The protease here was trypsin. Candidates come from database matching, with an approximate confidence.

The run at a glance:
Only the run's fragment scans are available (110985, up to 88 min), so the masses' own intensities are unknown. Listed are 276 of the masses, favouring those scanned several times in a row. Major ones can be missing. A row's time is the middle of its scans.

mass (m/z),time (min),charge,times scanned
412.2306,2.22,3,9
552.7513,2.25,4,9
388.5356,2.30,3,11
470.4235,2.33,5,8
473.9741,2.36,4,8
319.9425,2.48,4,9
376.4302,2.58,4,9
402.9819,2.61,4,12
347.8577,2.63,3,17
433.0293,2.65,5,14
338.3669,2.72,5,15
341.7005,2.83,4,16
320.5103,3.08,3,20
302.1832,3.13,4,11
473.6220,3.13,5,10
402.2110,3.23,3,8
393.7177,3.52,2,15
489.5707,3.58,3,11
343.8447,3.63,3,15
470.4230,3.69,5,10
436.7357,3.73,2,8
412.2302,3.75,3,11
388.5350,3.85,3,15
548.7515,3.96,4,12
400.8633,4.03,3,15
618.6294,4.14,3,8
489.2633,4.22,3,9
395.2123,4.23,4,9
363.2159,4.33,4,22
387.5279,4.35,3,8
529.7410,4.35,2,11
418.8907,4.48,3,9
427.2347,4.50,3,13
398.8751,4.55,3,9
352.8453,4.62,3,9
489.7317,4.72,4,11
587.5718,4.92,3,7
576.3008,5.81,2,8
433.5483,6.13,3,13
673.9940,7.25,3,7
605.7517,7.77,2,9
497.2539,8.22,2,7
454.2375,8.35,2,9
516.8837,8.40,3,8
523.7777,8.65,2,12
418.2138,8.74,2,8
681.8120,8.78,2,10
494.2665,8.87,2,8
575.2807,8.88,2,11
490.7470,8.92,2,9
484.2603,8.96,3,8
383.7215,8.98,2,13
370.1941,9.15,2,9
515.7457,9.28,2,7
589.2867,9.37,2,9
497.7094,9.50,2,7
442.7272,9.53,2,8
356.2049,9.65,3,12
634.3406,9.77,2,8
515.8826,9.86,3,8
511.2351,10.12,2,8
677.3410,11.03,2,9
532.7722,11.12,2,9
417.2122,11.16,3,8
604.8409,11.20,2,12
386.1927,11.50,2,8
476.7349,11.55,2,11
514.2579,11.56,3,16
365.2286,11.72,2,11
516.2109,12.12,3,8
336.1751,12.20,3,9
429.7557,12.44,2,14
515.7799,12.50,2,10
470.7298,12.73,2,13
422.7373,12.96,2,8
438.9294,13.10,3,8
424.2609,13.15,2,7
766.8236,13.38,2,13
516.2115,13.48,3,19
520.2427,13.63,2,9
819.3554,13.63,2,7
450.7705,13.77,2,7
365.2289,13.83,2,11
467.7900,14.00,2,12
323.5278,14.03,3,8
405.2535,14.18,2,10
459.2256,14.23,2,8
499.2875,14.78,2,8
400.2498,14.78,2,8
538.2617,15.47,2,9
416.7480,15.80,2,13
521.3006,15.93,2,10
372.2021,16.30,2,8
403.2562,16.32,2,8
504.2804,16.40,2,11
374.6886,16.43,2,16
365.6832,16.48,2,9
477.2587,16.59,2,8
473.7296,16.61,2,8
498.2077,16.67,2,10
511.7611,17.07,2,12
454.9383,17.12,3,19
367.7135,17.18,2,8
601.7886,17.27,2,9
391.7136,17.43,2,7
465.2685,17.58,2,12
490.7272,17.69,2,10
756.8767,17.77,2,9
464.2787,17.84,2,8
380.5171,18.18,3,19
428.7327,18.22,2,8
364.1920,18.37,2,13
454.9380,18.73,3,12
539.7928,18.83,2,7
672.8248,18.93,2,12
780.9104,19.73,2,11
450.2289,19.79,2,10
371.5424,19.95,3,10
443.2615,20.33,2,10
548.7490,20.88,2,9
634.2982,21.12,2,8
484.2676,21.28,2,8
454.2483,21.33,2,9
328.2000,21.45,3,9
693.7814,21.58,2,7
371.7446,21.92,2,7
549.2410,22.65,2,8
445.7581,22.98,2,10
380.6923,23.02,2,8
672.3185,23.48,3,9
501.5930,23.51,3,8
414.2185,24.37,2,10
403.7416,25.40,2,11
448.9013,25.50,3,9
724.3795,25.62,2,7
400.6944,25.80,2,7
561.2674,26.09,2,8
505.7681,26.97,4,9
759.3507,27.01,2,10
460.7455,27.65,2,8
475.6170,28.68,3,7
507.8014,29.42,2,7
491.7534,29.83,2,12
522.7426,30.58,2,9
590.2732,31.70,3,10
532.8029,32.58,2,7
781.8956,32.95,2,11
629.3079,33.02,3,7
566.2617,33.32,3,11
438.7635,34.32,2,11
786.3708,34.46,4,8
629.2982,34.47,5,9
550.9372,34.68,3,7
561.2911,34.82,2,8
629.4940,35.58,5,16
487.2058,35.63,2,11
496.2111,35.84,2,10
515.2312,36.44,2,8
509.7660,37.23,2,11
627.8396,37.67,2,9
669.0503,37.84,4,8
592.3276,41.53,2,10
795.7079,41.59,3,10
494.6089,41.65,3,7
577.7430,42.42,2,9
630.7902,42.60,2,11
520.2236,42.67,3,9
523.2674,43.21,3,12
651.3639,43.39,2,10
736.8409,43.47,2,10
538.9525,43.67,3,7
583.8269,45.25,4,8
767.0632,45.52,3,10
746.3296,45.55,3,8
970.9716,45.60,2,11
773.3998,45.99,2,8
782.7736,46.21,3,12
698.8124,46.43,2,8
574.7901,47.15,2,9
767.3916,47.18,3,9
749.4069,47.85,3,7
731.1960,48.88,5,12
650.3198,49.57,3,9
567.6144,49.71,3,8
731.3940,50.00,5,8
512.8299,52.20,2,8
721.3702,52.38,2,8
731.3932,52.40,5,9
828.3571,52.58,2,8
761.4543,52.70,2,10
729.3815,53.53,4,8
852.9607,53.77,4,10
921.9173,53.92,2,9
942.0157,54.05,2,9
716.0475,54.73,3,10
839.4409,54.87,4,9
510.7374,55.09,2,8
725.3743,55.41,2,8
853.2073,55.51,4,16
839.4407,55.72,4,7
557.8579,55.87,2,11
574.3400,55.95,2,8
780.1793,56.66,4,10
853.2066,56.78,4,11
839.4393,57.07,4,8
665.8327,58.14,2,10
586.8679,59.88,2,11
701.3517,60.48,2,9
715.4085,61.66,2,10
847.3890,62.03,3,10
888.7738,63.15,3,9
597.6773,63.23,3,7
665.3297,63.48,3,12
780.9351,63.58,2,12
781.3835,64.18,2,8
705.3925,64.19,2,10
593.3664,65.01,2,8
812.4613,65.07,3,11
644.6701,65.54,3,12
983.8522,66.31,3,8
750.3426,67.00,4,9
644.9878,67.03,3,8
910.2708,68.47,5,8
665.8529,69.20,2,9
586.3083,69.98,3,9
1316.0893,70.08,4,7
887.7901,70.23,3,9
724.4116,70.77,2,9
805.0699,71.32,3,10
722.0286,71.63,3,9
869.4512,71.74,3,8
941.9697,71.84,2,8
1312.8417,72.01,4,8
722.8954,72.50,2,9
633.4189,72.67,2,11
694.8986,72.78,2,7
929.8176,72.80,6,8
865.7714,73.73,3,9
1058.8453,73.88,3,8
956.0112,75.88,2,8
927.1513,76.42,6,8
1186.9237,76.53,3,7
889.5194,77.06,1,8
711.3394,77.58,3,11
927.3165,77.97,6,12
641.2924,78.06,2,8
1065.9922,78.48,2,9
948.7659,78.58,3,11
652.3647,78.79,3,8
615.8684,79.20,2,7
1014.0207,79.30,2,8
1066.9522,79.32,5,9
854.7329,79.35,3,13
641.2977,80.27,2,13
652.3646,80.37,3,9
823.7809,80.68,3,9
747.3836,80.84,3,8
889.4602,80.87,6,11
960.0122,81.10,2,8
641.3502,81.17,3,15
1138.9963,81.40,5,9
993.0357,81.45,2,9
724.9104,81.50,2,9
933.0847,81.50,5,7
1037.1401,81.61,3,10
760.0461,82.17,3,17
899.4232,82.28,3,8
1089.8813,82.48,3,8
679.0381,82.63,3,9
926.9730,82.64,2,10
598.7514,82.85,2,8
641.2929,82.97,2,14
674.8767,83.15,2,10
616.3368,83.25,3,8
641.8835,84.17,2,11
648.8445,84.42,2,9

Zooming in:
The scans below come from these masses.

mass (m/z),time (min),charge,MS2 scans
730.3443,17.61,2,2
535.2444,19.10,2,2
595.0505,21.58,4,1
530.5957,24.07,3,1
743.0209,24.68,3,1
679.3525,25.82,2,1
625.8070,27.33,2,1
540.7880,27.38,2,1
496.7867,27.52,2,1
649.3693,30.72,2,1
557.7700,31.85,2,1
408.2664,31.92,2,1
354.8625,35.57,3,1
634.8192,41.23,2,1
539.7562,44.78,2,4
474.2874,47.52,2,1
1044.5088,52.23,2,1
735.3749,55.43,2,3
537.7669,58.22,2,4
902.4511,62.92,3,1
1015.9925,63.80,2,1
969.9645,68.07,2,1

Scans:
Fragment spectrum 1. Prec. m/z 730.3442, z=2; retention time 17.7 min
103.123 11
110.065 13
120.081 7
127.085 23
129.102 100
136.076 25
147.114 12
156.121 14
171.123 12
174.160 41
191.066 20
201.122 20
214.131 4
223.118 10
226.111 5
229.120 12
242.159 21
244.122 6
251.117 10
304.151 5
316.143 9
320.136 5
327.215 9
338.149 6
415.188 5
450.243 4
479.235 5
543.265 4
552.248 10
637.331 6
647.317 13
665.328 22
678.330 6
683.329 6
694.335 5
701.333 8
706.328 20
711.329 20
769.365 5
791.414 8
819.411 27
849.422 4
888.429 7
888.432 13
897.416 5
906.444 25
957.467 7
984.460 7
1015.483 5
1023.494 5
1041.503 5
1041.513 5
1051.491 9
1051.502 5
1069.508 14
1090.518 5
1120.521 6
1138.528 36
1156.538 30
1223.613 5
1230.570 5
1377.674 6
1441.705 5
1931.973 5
Interpretation: GPSQAQHISYSLDG
Probability correct: 99%
Alternative assignments: -
Annotated peaks: b11-H2O (1138.53), b11 (1156.54), b8 (819.41), Y immonium (136.08), b9 (906.44), a2 (127.09), y2 (191.07), b7 (706.33), b10 (1069.51), b9-H2O (888.43), b6-NH3 (552.25), b10-H2O (1051.49), a8 (791.41), a7 (678.33), y10 (1090.52), a10 (1041.51), y3 (304.15), internal AQHI (450.24)

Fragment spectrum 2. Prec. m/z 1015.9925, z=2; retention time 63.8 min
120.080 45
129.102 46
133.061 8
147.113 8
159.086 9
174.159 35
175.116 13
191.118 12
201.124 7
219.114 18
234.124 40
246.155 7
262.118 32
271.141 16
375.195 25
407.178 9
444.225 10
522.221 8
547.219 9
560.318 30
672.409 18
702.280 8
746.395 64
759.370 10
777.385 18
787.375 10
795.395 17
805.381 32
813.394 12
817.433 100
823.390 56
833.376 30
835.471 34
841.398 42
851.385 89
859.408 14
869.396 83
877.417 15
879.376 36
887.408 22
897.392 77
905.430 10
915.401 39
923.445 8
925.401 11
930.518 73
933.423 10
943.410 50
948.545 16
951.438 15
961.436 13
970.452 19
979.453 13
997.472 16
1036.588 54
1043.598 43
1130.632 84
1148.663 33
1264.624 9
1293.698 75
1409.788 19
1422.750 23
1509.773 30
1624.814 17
Interpretation: FASTDSEYSLLAWTNVAR
Probability correct: 99%
Alternative assignments: -
Annotated peaks: y7 (817.43), y10 (1130.63), y11 (1293.70), y8 (930.52), y6 (746.40), F immonium (120.08), y9 (1043.60), y5 (560.32), y13 (1509.77), y12 (1422.75), b2 (219.11), y14 (1624.81), y1 (175.12), a2 (191.12), b5 (522.22), y2 (246.16)

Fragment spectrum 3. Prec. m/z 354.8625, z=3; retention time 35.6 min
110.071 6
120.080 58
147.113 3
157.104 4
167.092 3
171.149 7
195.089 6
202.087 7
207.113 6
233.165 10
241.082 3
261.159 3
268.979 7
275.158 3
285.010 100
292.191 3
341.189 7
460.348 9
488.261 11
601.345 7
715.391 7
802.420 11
Interpretation: LFSNLFGHK
Probability correct: 99%
Alternative assignments: -
Annotated peaks: F immonium (120.08), y4 (488.26), y7 (802.42), a2 (233.17), y3 (341.19), y5 (601.35), y6 (715.39), internal GH (195.09), H immonium (110.07), y1 (147.11), internal GH-CO (167.09), b2 (261.16)

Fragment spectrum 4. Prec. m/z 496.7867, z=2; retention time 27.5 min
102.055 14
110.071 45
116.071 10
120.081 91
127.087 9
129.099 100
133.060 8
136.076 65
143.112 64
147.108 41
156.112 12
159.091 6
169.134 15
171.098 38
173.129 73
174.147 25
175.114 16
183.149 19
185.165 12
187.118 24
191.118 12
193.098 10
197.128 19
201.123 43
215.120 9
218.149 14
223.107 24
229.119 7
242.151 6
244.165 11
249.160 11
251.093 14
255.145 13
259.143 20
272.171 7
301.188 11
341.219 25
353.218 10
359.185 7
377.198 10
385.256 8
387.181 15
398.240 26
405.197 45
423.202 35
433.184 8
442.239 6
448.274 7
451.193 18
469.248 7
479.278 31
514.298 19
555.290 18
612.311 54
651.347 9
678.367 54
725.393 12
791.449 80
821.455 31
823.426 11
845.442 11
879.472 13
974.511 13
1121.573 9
Interpretation: GLGLGYNGLK via the M+1 peak
Probability correct: 25%
Alternative assignments: -
Annotated peaks: Y immonium (136.08), y8 (821.46), b5 (398.24), b4 (341.22), b9 (845.44), y6 (651.35)

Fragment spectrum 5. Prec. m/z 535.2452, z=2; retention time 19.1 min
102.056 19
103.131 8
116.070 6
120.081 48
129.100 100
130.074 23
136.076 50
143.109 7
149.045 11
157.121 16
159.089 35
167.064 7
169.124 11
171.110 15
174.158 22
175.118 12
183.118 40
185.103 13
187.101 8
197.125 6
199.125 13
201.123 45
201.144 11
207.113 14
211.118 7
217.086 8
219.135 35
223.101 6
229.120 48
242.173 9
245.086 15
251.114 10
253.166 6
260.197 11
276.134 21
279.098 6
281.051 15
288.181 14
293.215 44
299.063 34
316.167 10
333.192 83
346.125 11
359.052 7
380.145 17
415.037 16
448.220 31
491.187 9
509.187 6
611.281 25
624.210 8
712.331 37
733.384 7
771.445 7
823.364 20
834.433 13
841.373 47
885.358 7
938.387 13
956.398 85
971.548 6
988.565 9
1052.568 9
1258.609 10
Interpretation: LDETYDWK
Probability correct: 99%
Alternative assignments: -
Annotated peaks: y7 (956.40), y2 (333.19), Y immonium (136.08), b2 (229.12), y6 (841.37), a2 (201.12), y5 (712.33), W immonium (159.09), y3 (448.22), y4 (611.28), y6-H2O (823.36), E immonium (102.06), internal TYD (380.15), y7-H2O (938.39), internal DET (346.13), y2-NH3 (316.17), internal DETY (509.19)

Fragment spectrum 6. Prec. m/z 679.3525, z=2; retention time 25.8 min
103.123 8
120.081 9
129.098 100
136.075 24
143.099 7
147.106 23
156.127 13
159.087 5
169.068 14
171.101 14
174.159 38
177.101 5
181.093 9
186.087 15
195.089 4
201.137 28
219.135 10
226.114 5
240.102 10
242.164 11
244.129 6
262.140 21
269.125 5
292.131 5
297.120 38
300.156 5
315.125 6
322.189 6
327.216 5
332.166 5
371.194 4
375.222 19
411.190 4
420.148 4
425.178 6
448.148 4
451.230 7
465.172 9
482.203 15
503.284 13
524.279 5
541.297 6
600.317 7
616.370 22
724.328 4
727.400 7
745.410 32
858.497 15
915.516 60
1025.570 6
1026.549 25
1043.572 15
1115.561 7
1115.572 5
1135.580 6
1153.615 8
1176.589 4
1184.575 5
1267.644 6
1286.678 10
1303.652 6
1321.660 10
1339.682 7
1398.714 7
Interpretation: EGQQGLELQIDK
Probability correct: 99%
Alternative assignments: -
Annotated peaks: y8 (915.52), b3-H2O (297.12), y6 (745.41), y9-NH3 (1026.55), y5 (616.37), y2 (262.14), y3 (375.22), b5-H2O (482.20), y9 (1043.57), y7 (858.50), y4 (503.28), y10-H2O (1153.62), y6-H2O (727.40), b3 (315.13), y2-H2O (244.13), b4-H2O (425.18), y9-H2O (1025.57), internal GLE (300.16), internal ELQ (371.19), b7-H2O (724.33)

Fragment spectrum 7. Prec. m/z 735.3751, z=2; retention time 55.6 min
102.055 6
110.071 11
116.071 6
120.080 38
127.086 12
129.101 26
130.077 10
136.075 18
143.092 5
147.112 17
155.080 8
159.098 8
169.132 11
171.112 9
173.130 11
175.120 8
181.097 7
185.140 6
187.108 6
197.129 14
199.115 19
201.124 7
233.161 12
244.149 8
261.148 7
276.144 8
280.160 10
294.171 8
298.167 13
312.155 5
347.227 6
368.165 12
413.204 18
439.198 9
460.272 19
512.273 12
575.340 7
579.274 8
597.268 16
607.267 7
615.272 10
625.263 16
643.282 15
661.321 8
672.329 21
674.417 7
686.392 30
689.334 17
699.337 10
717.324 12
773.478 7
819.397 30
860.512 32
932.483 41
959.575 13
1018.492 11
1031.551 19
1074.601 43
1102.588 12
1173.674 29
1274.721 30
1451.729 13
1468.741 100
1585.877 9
Interpretation: YGFAVIFPDTSPR
Probability correct: 99%
Alternative assignments: -
Annotated peaks: y8 (932.48), F immonium (120.08), y7 (819.40), y6 (672.33), y9 (1031.55), Y immonium (136.08), b3 (368.17), y10 (1102.59), b4 (439.20), y1 (175.12)

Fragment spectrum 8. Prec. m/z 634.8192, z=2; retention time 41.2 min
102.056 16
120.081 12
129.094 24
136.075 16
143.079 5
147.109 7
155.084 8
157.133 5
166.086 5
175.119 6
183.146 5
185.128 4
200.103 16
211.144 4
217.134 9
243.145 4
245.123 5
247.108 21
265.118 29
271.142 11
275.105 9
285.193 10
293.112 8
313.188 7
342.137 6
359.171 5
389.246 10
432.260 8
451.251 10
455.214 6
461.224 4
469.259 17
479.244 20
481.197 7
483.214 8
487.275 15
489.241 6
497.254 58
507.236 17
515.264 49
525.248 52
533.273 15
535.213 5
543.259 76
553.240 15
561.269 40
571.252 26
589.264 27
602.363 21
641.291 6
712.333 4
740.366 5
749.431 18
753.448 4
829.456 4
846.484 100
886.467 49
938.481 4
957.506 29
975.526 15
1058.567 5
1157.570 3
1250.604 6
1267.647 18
Interpretation: EYEPFNVTLR via the M+1 peak
Probability correct: 99%
Alternative assignments: -
Annotated peaks: y7 (846.48), a2 (265.12), y5 (602.36), y6 (749.43), Y immonium (136.08), a1 (102.06), y8 (975.53), F immonium (120.08), y3 (389.25), b2-H2O (275.11), b2 (293.11), y1 (175.12), internal PFN (359.17), y7-NH3 (829.46)

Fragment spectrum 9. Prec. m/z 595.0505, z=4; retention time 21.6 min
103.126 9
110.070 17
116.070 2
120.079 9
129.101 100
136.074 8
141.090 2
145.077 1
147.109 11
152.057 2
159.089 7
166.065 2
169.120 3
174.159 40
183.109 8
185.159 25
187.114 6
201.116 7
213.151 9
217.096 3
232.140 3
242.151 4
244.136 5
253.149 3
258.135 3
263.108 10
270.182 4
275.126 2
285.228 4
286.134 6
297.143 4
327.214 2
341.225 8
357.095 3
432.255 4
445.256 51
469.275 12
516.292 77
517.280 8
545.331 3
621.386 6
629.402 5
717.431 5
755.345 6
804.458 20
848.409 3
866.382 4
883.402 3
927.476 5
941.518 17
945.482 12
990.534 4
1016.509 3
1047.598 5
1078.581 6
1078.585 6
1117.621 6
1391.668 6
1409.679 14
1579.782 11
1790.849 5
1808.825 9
Interpretation: LVGVEAGGDGIDTDHHSATLTVGR
Probability correct: 90%
Alternative assignments: -
Annotated peaks: y8 (804.46), y9 (941.52), H immonium (110.07), y13 (1409.68), y15 (1579.78), y10 (1078.58), y13-H2O (1391.67), y7 (717.43), y18-H2O (1790.85), y4 (432.26), b3 (270.18), y2 (232.14)

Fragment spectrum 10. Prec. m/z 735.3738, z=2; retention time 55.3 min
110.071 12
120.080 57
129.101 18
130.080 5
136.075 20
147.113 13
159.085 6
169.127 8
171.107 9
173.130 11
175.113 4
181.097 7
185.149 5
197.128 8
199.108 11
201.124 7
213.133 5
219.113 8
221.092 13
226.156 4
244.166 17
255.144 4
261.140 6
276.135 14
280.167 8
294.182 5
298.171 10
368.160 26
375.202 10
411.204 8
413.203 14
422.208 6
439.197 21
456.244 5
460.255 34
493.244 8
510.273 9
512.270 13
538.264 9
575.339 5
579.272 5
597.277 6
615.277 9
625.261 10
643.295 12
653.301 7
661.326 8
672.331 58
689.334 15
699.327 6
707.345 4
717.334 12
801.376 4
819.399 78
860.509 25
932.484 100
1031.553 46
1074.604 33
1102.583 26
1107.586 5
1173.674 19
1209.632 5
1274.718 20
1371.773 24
Same precursor as scan 7 and at about the same time. The peaks in common include scan 7's b3, b4, y6, y7, y8, y9 and y10.
Interpretation: YGFAVIFPDTSPR
Probability correct: 98%
Alternative assignments: -
Annotated peaks: y8 (932.48), y7 (819.40), y6 (672.33), F immonium (120.08), y9 (1031.55), y4 (460.26), y10 (1102.58), b3 (368.16), b4 (439.20), Y immonium (136.08), internal GFA (276.14), b2 (221.09), internal GFAV (375.20), a5 (510.27), b5 (538.26), a4 (411.20), internal FA (219.11), y2-NH3 (255.14)

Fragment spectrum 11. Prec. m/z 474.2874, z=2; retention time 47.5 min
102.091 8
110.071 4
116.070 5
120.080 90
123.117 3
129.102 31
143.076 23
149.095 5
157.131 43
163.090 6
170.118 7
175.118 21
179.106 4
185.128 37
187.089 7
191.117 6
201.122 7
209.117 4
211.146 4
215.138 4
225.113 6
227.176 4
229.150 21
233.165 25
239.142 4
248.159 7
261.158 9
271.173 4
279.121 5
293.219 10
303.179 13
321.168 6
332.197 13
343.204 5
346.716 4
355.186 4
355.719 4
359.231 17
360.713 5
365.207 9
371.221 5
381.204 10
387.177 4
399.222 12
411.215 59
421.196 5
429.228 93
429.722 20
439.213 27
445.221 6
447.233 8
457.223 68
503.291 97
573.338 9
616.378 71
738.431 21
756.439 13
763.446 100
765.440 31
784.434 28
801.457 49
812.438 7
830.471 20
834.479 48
Interpretation: LAFLSLGAR
Probability correct: 99%
Alternative assignments: -
Annotated peaks: y7 (763.45), y5 (503.29), F immonium (120.08), y6 (616.38), y8 (834.48), a2 (157.13), b2 (185.13), internal FL-CO (233.17), y1 (175.12), b3 (332.20), y3 (303.18), internal FL (261.16), internal LS (201.12)

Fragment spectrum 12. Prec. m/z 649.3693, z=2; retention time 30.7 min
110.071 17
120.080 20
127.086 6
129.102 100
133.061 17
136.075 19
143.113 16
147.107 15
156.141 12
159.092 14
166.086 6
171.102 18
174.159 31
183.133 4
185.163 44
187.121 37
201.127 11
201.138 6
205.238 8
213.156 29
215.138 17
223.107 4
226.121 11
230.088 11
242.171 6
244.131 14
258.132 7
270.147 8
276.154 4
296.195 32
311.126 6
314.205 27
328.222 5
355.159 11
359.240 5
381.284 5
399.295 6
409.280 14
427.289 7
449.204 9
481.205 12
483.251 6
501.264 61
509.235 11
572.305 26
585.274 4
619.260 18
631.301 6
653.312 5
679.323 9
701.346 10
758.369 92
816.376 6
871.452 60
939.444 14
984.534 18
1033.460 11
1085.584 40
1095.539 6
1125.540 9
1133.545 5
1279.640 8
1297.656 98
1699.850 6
Interpretation: IVTLIGEAPQEK
Probability correct: 99%
Alternative assignments: -
Annotated peaks: y1-H2O (129.10), y7 (758.37), y4 (501.26), y8 (871.45), a2 (185.16), y10 (1085.58), b3-H2O (296.20), b2 (213.16), b3 (314.21), y5 (572.31), y9 (984.53), b4-H2O (409.28), internal PQE (355.16), y6 (701.35), b4 (427.29), a4 (399.30), y4-H2O (483.25), internal TLI (328.22), y2 (276.15)

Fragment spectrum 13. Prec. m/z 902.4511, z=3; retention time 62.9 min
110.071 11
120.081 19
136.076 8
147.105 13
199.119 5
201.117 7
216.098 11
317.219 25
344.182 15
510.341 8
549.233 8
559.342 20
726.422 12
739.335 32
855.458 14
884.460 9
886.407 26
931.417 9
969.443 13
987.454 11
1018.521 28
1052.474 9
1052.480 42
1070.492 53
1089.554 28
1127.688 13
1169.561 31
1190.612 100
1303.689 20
Interpretation: AAAHSSDVFTTVSQITAYESEHLLK
Probability correct: 90%
Alternative assignments: -
Annotated peaks: y10 (1190.61), b11-H2O (1070.49), b8 (739.34), b12-H2O (1169.56), y9 (1089.55), y8 (1018.52), b9 (886.41), y11 (1303.69), F immonium (120.08), y7 (855.46), b10-H2O (969.44), y6 (726.42), b10 (987.45), internal SQ (216.10), H immonium (110.07), y4 (510.34), Y immonium (136.08)

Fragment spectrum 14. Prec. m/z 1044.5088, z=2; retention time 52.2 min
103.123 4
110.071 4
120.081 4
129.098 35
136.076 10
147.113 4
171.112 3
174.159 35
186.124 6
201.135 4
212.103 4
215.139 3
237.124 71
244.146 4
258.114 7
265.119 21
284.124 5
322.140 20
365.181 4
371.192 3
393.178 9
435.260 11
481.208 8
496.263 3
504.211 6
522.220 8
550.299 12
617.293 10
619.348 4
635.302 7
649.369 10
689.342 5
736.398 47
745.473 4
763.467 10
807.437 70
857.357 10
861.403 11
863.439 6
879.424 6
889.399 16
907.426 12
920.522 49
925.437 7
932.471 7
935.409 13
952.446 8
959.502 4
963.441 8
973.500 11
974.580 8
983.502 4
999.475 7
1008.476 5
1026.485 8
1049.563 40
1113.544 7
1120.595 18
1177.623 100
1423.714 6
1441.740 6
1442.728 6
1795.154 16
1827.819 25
Interpretation: TYGAELASVDFLRASEEAR via the M+3 peak
Probability correct: 55%
Alternative assignments: -
Annotated peaks: a2 (237.12), b2 (265.12), b3 (322.14), Y immonium (136.08), b6-H2O (617.29), b4 (393.18), b5 (522.22), b6 (635.30), b5-H2O (504.21), b13 (1423.71), F immonium (120.08), a4 (365.18)

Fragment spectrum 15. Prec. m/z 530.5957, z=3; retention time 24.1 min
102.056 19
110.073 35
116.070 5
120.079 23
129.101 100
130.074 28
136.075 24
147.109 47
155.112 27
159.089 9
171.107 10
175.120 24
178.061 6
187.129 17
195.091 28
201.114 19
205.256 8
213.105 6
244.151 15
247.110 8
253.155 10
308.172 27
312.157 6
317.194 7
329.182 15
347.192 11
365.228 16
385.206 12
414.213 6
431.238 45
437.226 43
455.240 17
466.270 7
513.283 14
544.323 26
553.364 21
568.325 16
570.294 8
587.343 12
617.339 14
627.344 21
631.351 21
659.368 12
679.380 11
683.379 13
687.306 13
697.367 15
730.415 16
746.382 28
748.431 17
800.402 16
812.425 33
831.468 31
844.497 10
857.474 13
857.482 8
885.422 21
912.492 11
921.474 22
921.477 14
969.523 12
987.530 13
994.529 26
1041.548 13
Interpretation: GHLFIEM(+15.99)DSINAAR
Probability correct: 99%
Alternative assignments: -
Annotated peaks: y4 (431.24), b4-H2O (437.23), H immonium (110.07), y7 (746.38), b2 (195.09), b3 (308.17), y5 (544.32), y1 (175.12), F immonium (120.08), y6 (631.35), E immonium (102.06), b4 (455.24), b5 (568.33), b6 (697.37), y3 (317.19), y4-NH3 (414.21)

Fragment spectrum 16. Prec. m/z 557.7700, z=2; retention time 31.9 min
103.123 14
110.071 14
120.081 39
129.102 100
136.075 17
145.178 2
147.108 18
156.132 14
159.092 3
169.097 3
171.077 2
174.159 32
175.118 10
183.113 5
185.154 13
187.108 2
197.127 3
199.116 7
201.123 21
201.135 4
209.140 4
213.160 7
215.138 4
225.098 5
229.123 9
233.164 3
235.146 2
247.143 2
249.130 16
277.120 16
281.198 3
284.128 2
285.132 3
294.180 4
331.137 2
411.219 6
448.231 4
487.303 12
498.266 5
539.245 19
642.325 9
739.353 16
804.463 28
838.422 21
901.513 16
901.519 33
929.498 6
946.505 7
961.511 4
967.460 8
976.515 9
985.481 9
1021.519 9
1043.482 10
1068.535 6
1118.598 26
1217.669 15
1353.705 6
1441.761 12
Interpretation: FEVYQSWR
Probability correct: 99%
Alternative assignments: -
Annotated peaks: F immonium (120.08), y6 (838.42), b4 (539.25), Y immonium (136.08), y5 (739.35), b2 (277.12), y1 (175.12), y7 (967.46), y3 (448.23), W immonium (159.09)

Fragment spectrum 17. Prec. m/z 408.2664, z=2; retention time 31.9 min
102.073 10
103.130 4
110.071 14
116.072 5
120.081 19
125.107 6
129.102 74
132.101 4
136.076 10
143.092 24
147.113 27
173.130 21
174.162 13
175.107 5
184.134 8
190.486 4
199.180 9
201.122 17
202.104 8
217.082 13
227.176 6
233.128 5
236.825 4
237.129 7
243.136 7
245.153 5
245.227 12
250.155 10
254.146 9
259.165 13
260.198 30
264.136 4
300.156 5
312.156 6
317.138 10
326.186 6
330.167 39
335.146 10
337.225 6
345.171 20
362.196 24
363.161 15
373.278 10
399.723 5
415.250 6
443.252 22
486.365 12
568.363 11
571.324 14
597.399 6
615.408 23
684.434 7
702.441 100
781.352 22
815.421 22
Interpretation: LSELLLK
Probability correct: 98%
Alternative assignments: -
Annotated peaks: y6 (702.44), y1-H2O (129.10), b3 (330.17), y2 (260.20), y1 (147.11), y5 (615.41), b4 (443.25), a2 (173.13), b2 (201.12), y4 (486.37), y3 (373.28), y6-H2O (684.43), b3-H2O (312.16), y5-H2O (597.40)

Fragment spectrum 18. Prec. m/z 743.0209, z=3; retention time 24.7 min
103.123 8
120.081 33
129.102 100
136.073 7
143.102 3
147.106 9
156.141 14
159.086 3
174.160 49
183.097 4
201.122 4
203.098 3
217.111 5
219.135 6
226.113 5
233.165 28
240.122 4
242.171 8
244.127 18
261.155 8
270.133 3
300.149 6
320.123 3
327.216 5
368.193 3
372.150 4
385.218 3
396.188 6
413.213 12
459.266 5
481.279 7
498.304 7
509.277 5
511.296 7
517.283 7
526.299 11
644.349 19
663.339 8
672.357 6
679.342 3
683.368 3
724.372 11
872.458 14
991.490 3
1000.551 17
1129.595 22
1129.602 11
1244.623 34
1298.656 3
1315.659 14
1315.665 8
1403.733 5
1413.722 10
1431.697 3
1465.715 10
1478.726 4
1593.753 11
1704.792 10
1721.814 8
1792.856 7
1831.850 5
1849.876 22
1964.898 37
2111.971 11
Interpretation: LFDGAQDYAN(+0.98)EKEVGQGINR via the M+2 peak
Probability correct: 90%
Alternative assignments: -
Annotated peaks: y18 (1964.90), y11 (1244.62), F immonium (120.08), a2 (233.17), y17 (1849.88), y10 (1129.60), y6 (644.35), y9 (1000.55), y8 (872.46), y12 (1315.66), internal QGIN (413.21), y14 (1593.75), y19 (2111.97), y15-NH3 (1704.79), y15 (1721.81), Y immonium (136.07), y16 (1792.86), y17-H2O (1831.85), y4 (459.27), y13 (1478.73), internal DGAQ (372.15), y3-NH3 (385.22), internal FDG (320.12), y12-NH3 (1298.66)

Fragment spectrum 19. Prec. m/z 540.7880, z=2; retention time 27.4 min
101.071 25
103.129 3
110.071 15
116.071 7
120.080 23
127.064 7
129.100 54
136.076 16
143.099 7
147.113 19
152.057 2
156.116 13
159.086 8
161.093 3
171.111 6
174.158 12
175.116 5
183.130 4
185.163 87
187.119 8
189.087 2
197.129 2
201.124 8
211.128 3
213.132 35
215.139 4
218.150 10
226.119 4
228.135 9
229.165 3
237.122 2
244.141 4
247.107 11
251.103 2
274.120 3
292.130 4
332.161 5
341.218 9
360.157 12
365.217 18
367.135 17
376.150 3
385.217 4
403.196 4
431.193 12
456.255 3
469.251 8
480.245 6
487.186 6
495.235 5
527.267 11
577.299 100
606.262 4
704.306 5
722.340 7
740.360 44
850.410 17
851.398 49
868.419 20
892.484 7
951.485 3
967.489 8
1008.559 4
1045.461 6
Interpretation: LVQYPDFAK
Probability correct: 99%
Alternative assignments: -
Annotated peaks: y5 (577.30), a2 (185.16), y7-NH3 (851.40), y6 (740.36), Q immonium (101.07), F immonium (120.08), y7 (868.42), y1 (147.11), y3 (365.22), y7-H2O (850.41), Y immonium (136.08), internal PDF (360.16), internal PDFA (431.19), y2 (218.15), b3 (341.22), internal VQ (228.14), y8 (967.49), y2-NH3 (201.12), y4 (480.25), internal QY (292.13), internal YPD (376.15)

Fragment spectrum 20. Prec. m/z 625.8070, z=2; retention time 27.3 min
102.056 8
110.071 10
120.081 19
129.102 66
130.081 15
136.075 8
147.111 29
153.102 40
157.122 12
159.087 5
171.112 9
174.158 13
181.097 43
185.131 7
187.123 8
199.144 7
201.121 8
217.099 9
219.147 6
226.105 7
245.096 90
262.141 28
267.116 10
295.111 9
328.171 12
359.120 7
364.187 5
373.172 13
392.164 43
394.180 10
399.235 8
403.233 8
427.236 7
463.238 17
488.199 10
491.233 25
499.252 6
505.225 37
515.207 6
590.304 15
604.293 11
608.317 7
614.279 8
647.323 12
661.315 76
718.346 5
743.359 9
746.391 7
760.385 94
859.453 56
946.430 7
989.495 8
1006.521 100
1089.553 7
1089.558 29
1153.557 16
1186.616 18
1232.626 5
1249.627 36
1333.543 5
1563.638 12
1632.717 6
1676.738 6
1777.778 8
Interpretation: PM(+15.99)FVVGVNEDK
Probability correct: 95%
Alternative assignments: -
Annotated peaks: y9 (1006.52), y7 (760.39), b2 (245.10), y6 (661.32), y1-H2O (129.10), y8 (859.45), b3 (392.16), b2-CH4SO (181.10), y4 (505.23), y1 (147.11), y10-CH4SO (1089.56), y2 (262.14), b4 (491.23), F immonium (120.08), a4 (463.24), y10 (1153.56), b5 (590.30), y3-H2O (373.17), b6 (647.32), y5 (604.29), internal M(+15.99)FV (394.18), y4-NH3 (488.20), internal M(+15.99)F-CO (267.12), internal M(+15.99)F (295.11), y7-NH3 (743.36), a2 (217.10), E immonium (102.06), internal FVVG (403.23), internal VV (199.14), b7 (746.39), b4-CH4SO (427.24), internal NED (359.12)

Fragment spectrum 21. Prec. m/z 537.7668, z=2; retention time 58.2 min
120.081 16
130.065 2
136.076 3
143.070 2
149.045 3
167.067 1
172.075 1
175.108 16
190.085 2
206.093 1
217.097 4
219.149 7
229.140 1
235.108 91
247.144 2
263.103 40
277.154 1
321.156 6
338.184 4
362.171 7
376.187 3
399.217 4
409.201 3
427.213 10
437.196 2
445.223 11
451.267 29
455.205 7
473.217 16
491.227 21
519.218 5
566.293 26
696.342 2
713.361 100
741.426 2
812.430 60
Interpretation: DFVFDLYR
Probability correct: 99%
Alternative assignments: -
Annotated peaks: y5 (713.36), a2 (235.11), y6 (812.43), b2 (263.10), y3 (451.27), y4 (566.29), b4-H2O (491.23), F immonium (120.08), b3 (362.17), internal FV-CO (219.15), y2-NH3 (321.16), y2 (338.18), internal FDL (376.19), Y immonium (136.08), internal FV (247.14), internal LY (277.15)

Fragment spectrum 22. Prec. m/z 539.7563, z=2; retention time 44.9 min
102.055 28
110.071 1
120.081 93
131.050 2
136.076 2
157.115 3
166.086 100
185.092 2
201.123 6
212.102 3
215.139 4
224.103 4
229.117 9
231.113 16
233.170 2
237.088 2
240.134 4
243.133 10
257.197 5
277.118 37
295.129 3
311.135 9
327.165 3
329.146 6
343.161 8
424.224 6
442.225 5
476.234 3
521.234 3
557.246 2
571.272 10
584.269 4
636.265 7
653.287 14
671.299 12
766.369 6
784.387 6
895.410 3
Interpretation: LDNPSGSLEF
Probability correct: 99%
Alternative assignments: -
Annotated peaks: y1 (166.09), F immonium (120.08), y2-H2O (277.12), E immonium (102.06), b7-H2O (653.29), b7 (671.30), internal PSGSLE (571.27), internal LE (243.13), b2 (229.12), b3 (343.16), b8-H2O (766.37), a2 (201.12), b8 (784.39), internal PSGS (329.15), internal LE-CO (215.14), b6 (584.27), internal NP (212.10), y2 (295.13), b9-H2O (895.41), internal PS (185.09)

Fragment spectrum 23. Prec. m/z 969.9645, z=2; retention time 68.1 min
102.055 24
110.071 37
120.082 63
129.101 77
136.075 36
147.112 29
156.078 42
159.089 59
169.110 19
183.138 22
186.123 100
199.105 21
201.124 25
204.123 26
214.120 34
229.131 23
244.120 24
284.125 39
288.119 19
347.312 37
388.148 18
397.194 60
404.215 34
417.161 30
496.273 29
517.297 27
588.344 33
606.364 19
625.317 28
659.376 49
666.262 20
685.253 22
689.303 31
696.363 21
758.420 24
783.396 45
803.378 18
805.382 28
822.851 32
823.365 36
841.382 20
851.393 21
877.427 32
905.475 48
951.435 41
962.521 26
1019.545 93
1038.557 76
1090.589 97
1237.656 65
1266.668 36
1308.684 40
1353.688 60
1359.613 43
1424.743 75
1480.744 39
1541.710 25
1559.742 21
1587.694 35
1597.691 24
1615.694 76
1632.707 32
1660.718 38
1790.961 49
Interpretation: DTNGAGDAFAGGFVAALAEGK
Probability correct: 99%
Alternative assignments: -
Annotated peaks: y2-H2O (186.12), y12 (1090.59), y11 (1019.55), y1-H2O (129.10), y13 (1237.66), F immonium (120.08), y7 (659.38), y14 (1308.68), y16 (1480.74), y4 (404.22), y6 (588.34), y1 (147.11), y5 (517.30), y10 (962.52), E immonium (102.06), b8-NH3 (685.25), b4 (388.15)

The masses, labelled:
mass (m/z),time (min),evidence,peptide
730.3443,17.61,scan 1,GPSQAQHISYSLDG
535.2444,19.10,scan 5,LDETYDWK
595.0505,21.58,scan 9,LVGVEAGGDGIDTDHHSATLTVGR
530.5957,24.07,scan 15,GHLFIEM(+15.99)DSINAAR
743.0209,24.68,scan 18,LFDGAQDYAN(+0.98)EKEVGQGINR via the M+2 peak
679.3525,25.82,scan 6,EGQQGLELQIDK
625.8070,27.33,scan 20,PM(+15.99)FVVGVNEDK
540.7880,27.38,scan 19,LVQYPDFAK
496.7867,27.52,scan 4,GLGLGYNGLK via the M+1 peak (only a guess)
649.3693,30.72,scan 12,IVTLIGEAPQEK
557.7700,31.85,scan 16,FEVYQSWR
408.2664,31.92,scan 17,LSELLLK
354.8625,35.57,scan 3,LFSNLFGHK
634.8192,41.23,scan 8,EYEPFNVTLR via the M+1 peak
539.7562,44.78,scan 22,LDNPSGSLEF
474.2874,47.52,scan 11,LAFLSLGAR
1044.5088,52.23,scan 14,TYGAELASVDFLRASEEAR via the M+3 peak (uncertain)
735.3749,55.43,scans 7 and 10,YGFAVIFPDTSPR
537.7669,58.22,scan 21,DFVFDLYR
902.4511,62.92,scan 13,AAAHSSDVFTTVSQITAYESEHLLK
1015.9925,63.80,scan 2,FASTDSEYSLLAWTNVAR
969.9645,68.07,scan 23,DTNGAGDAFAGGFVAALAEGK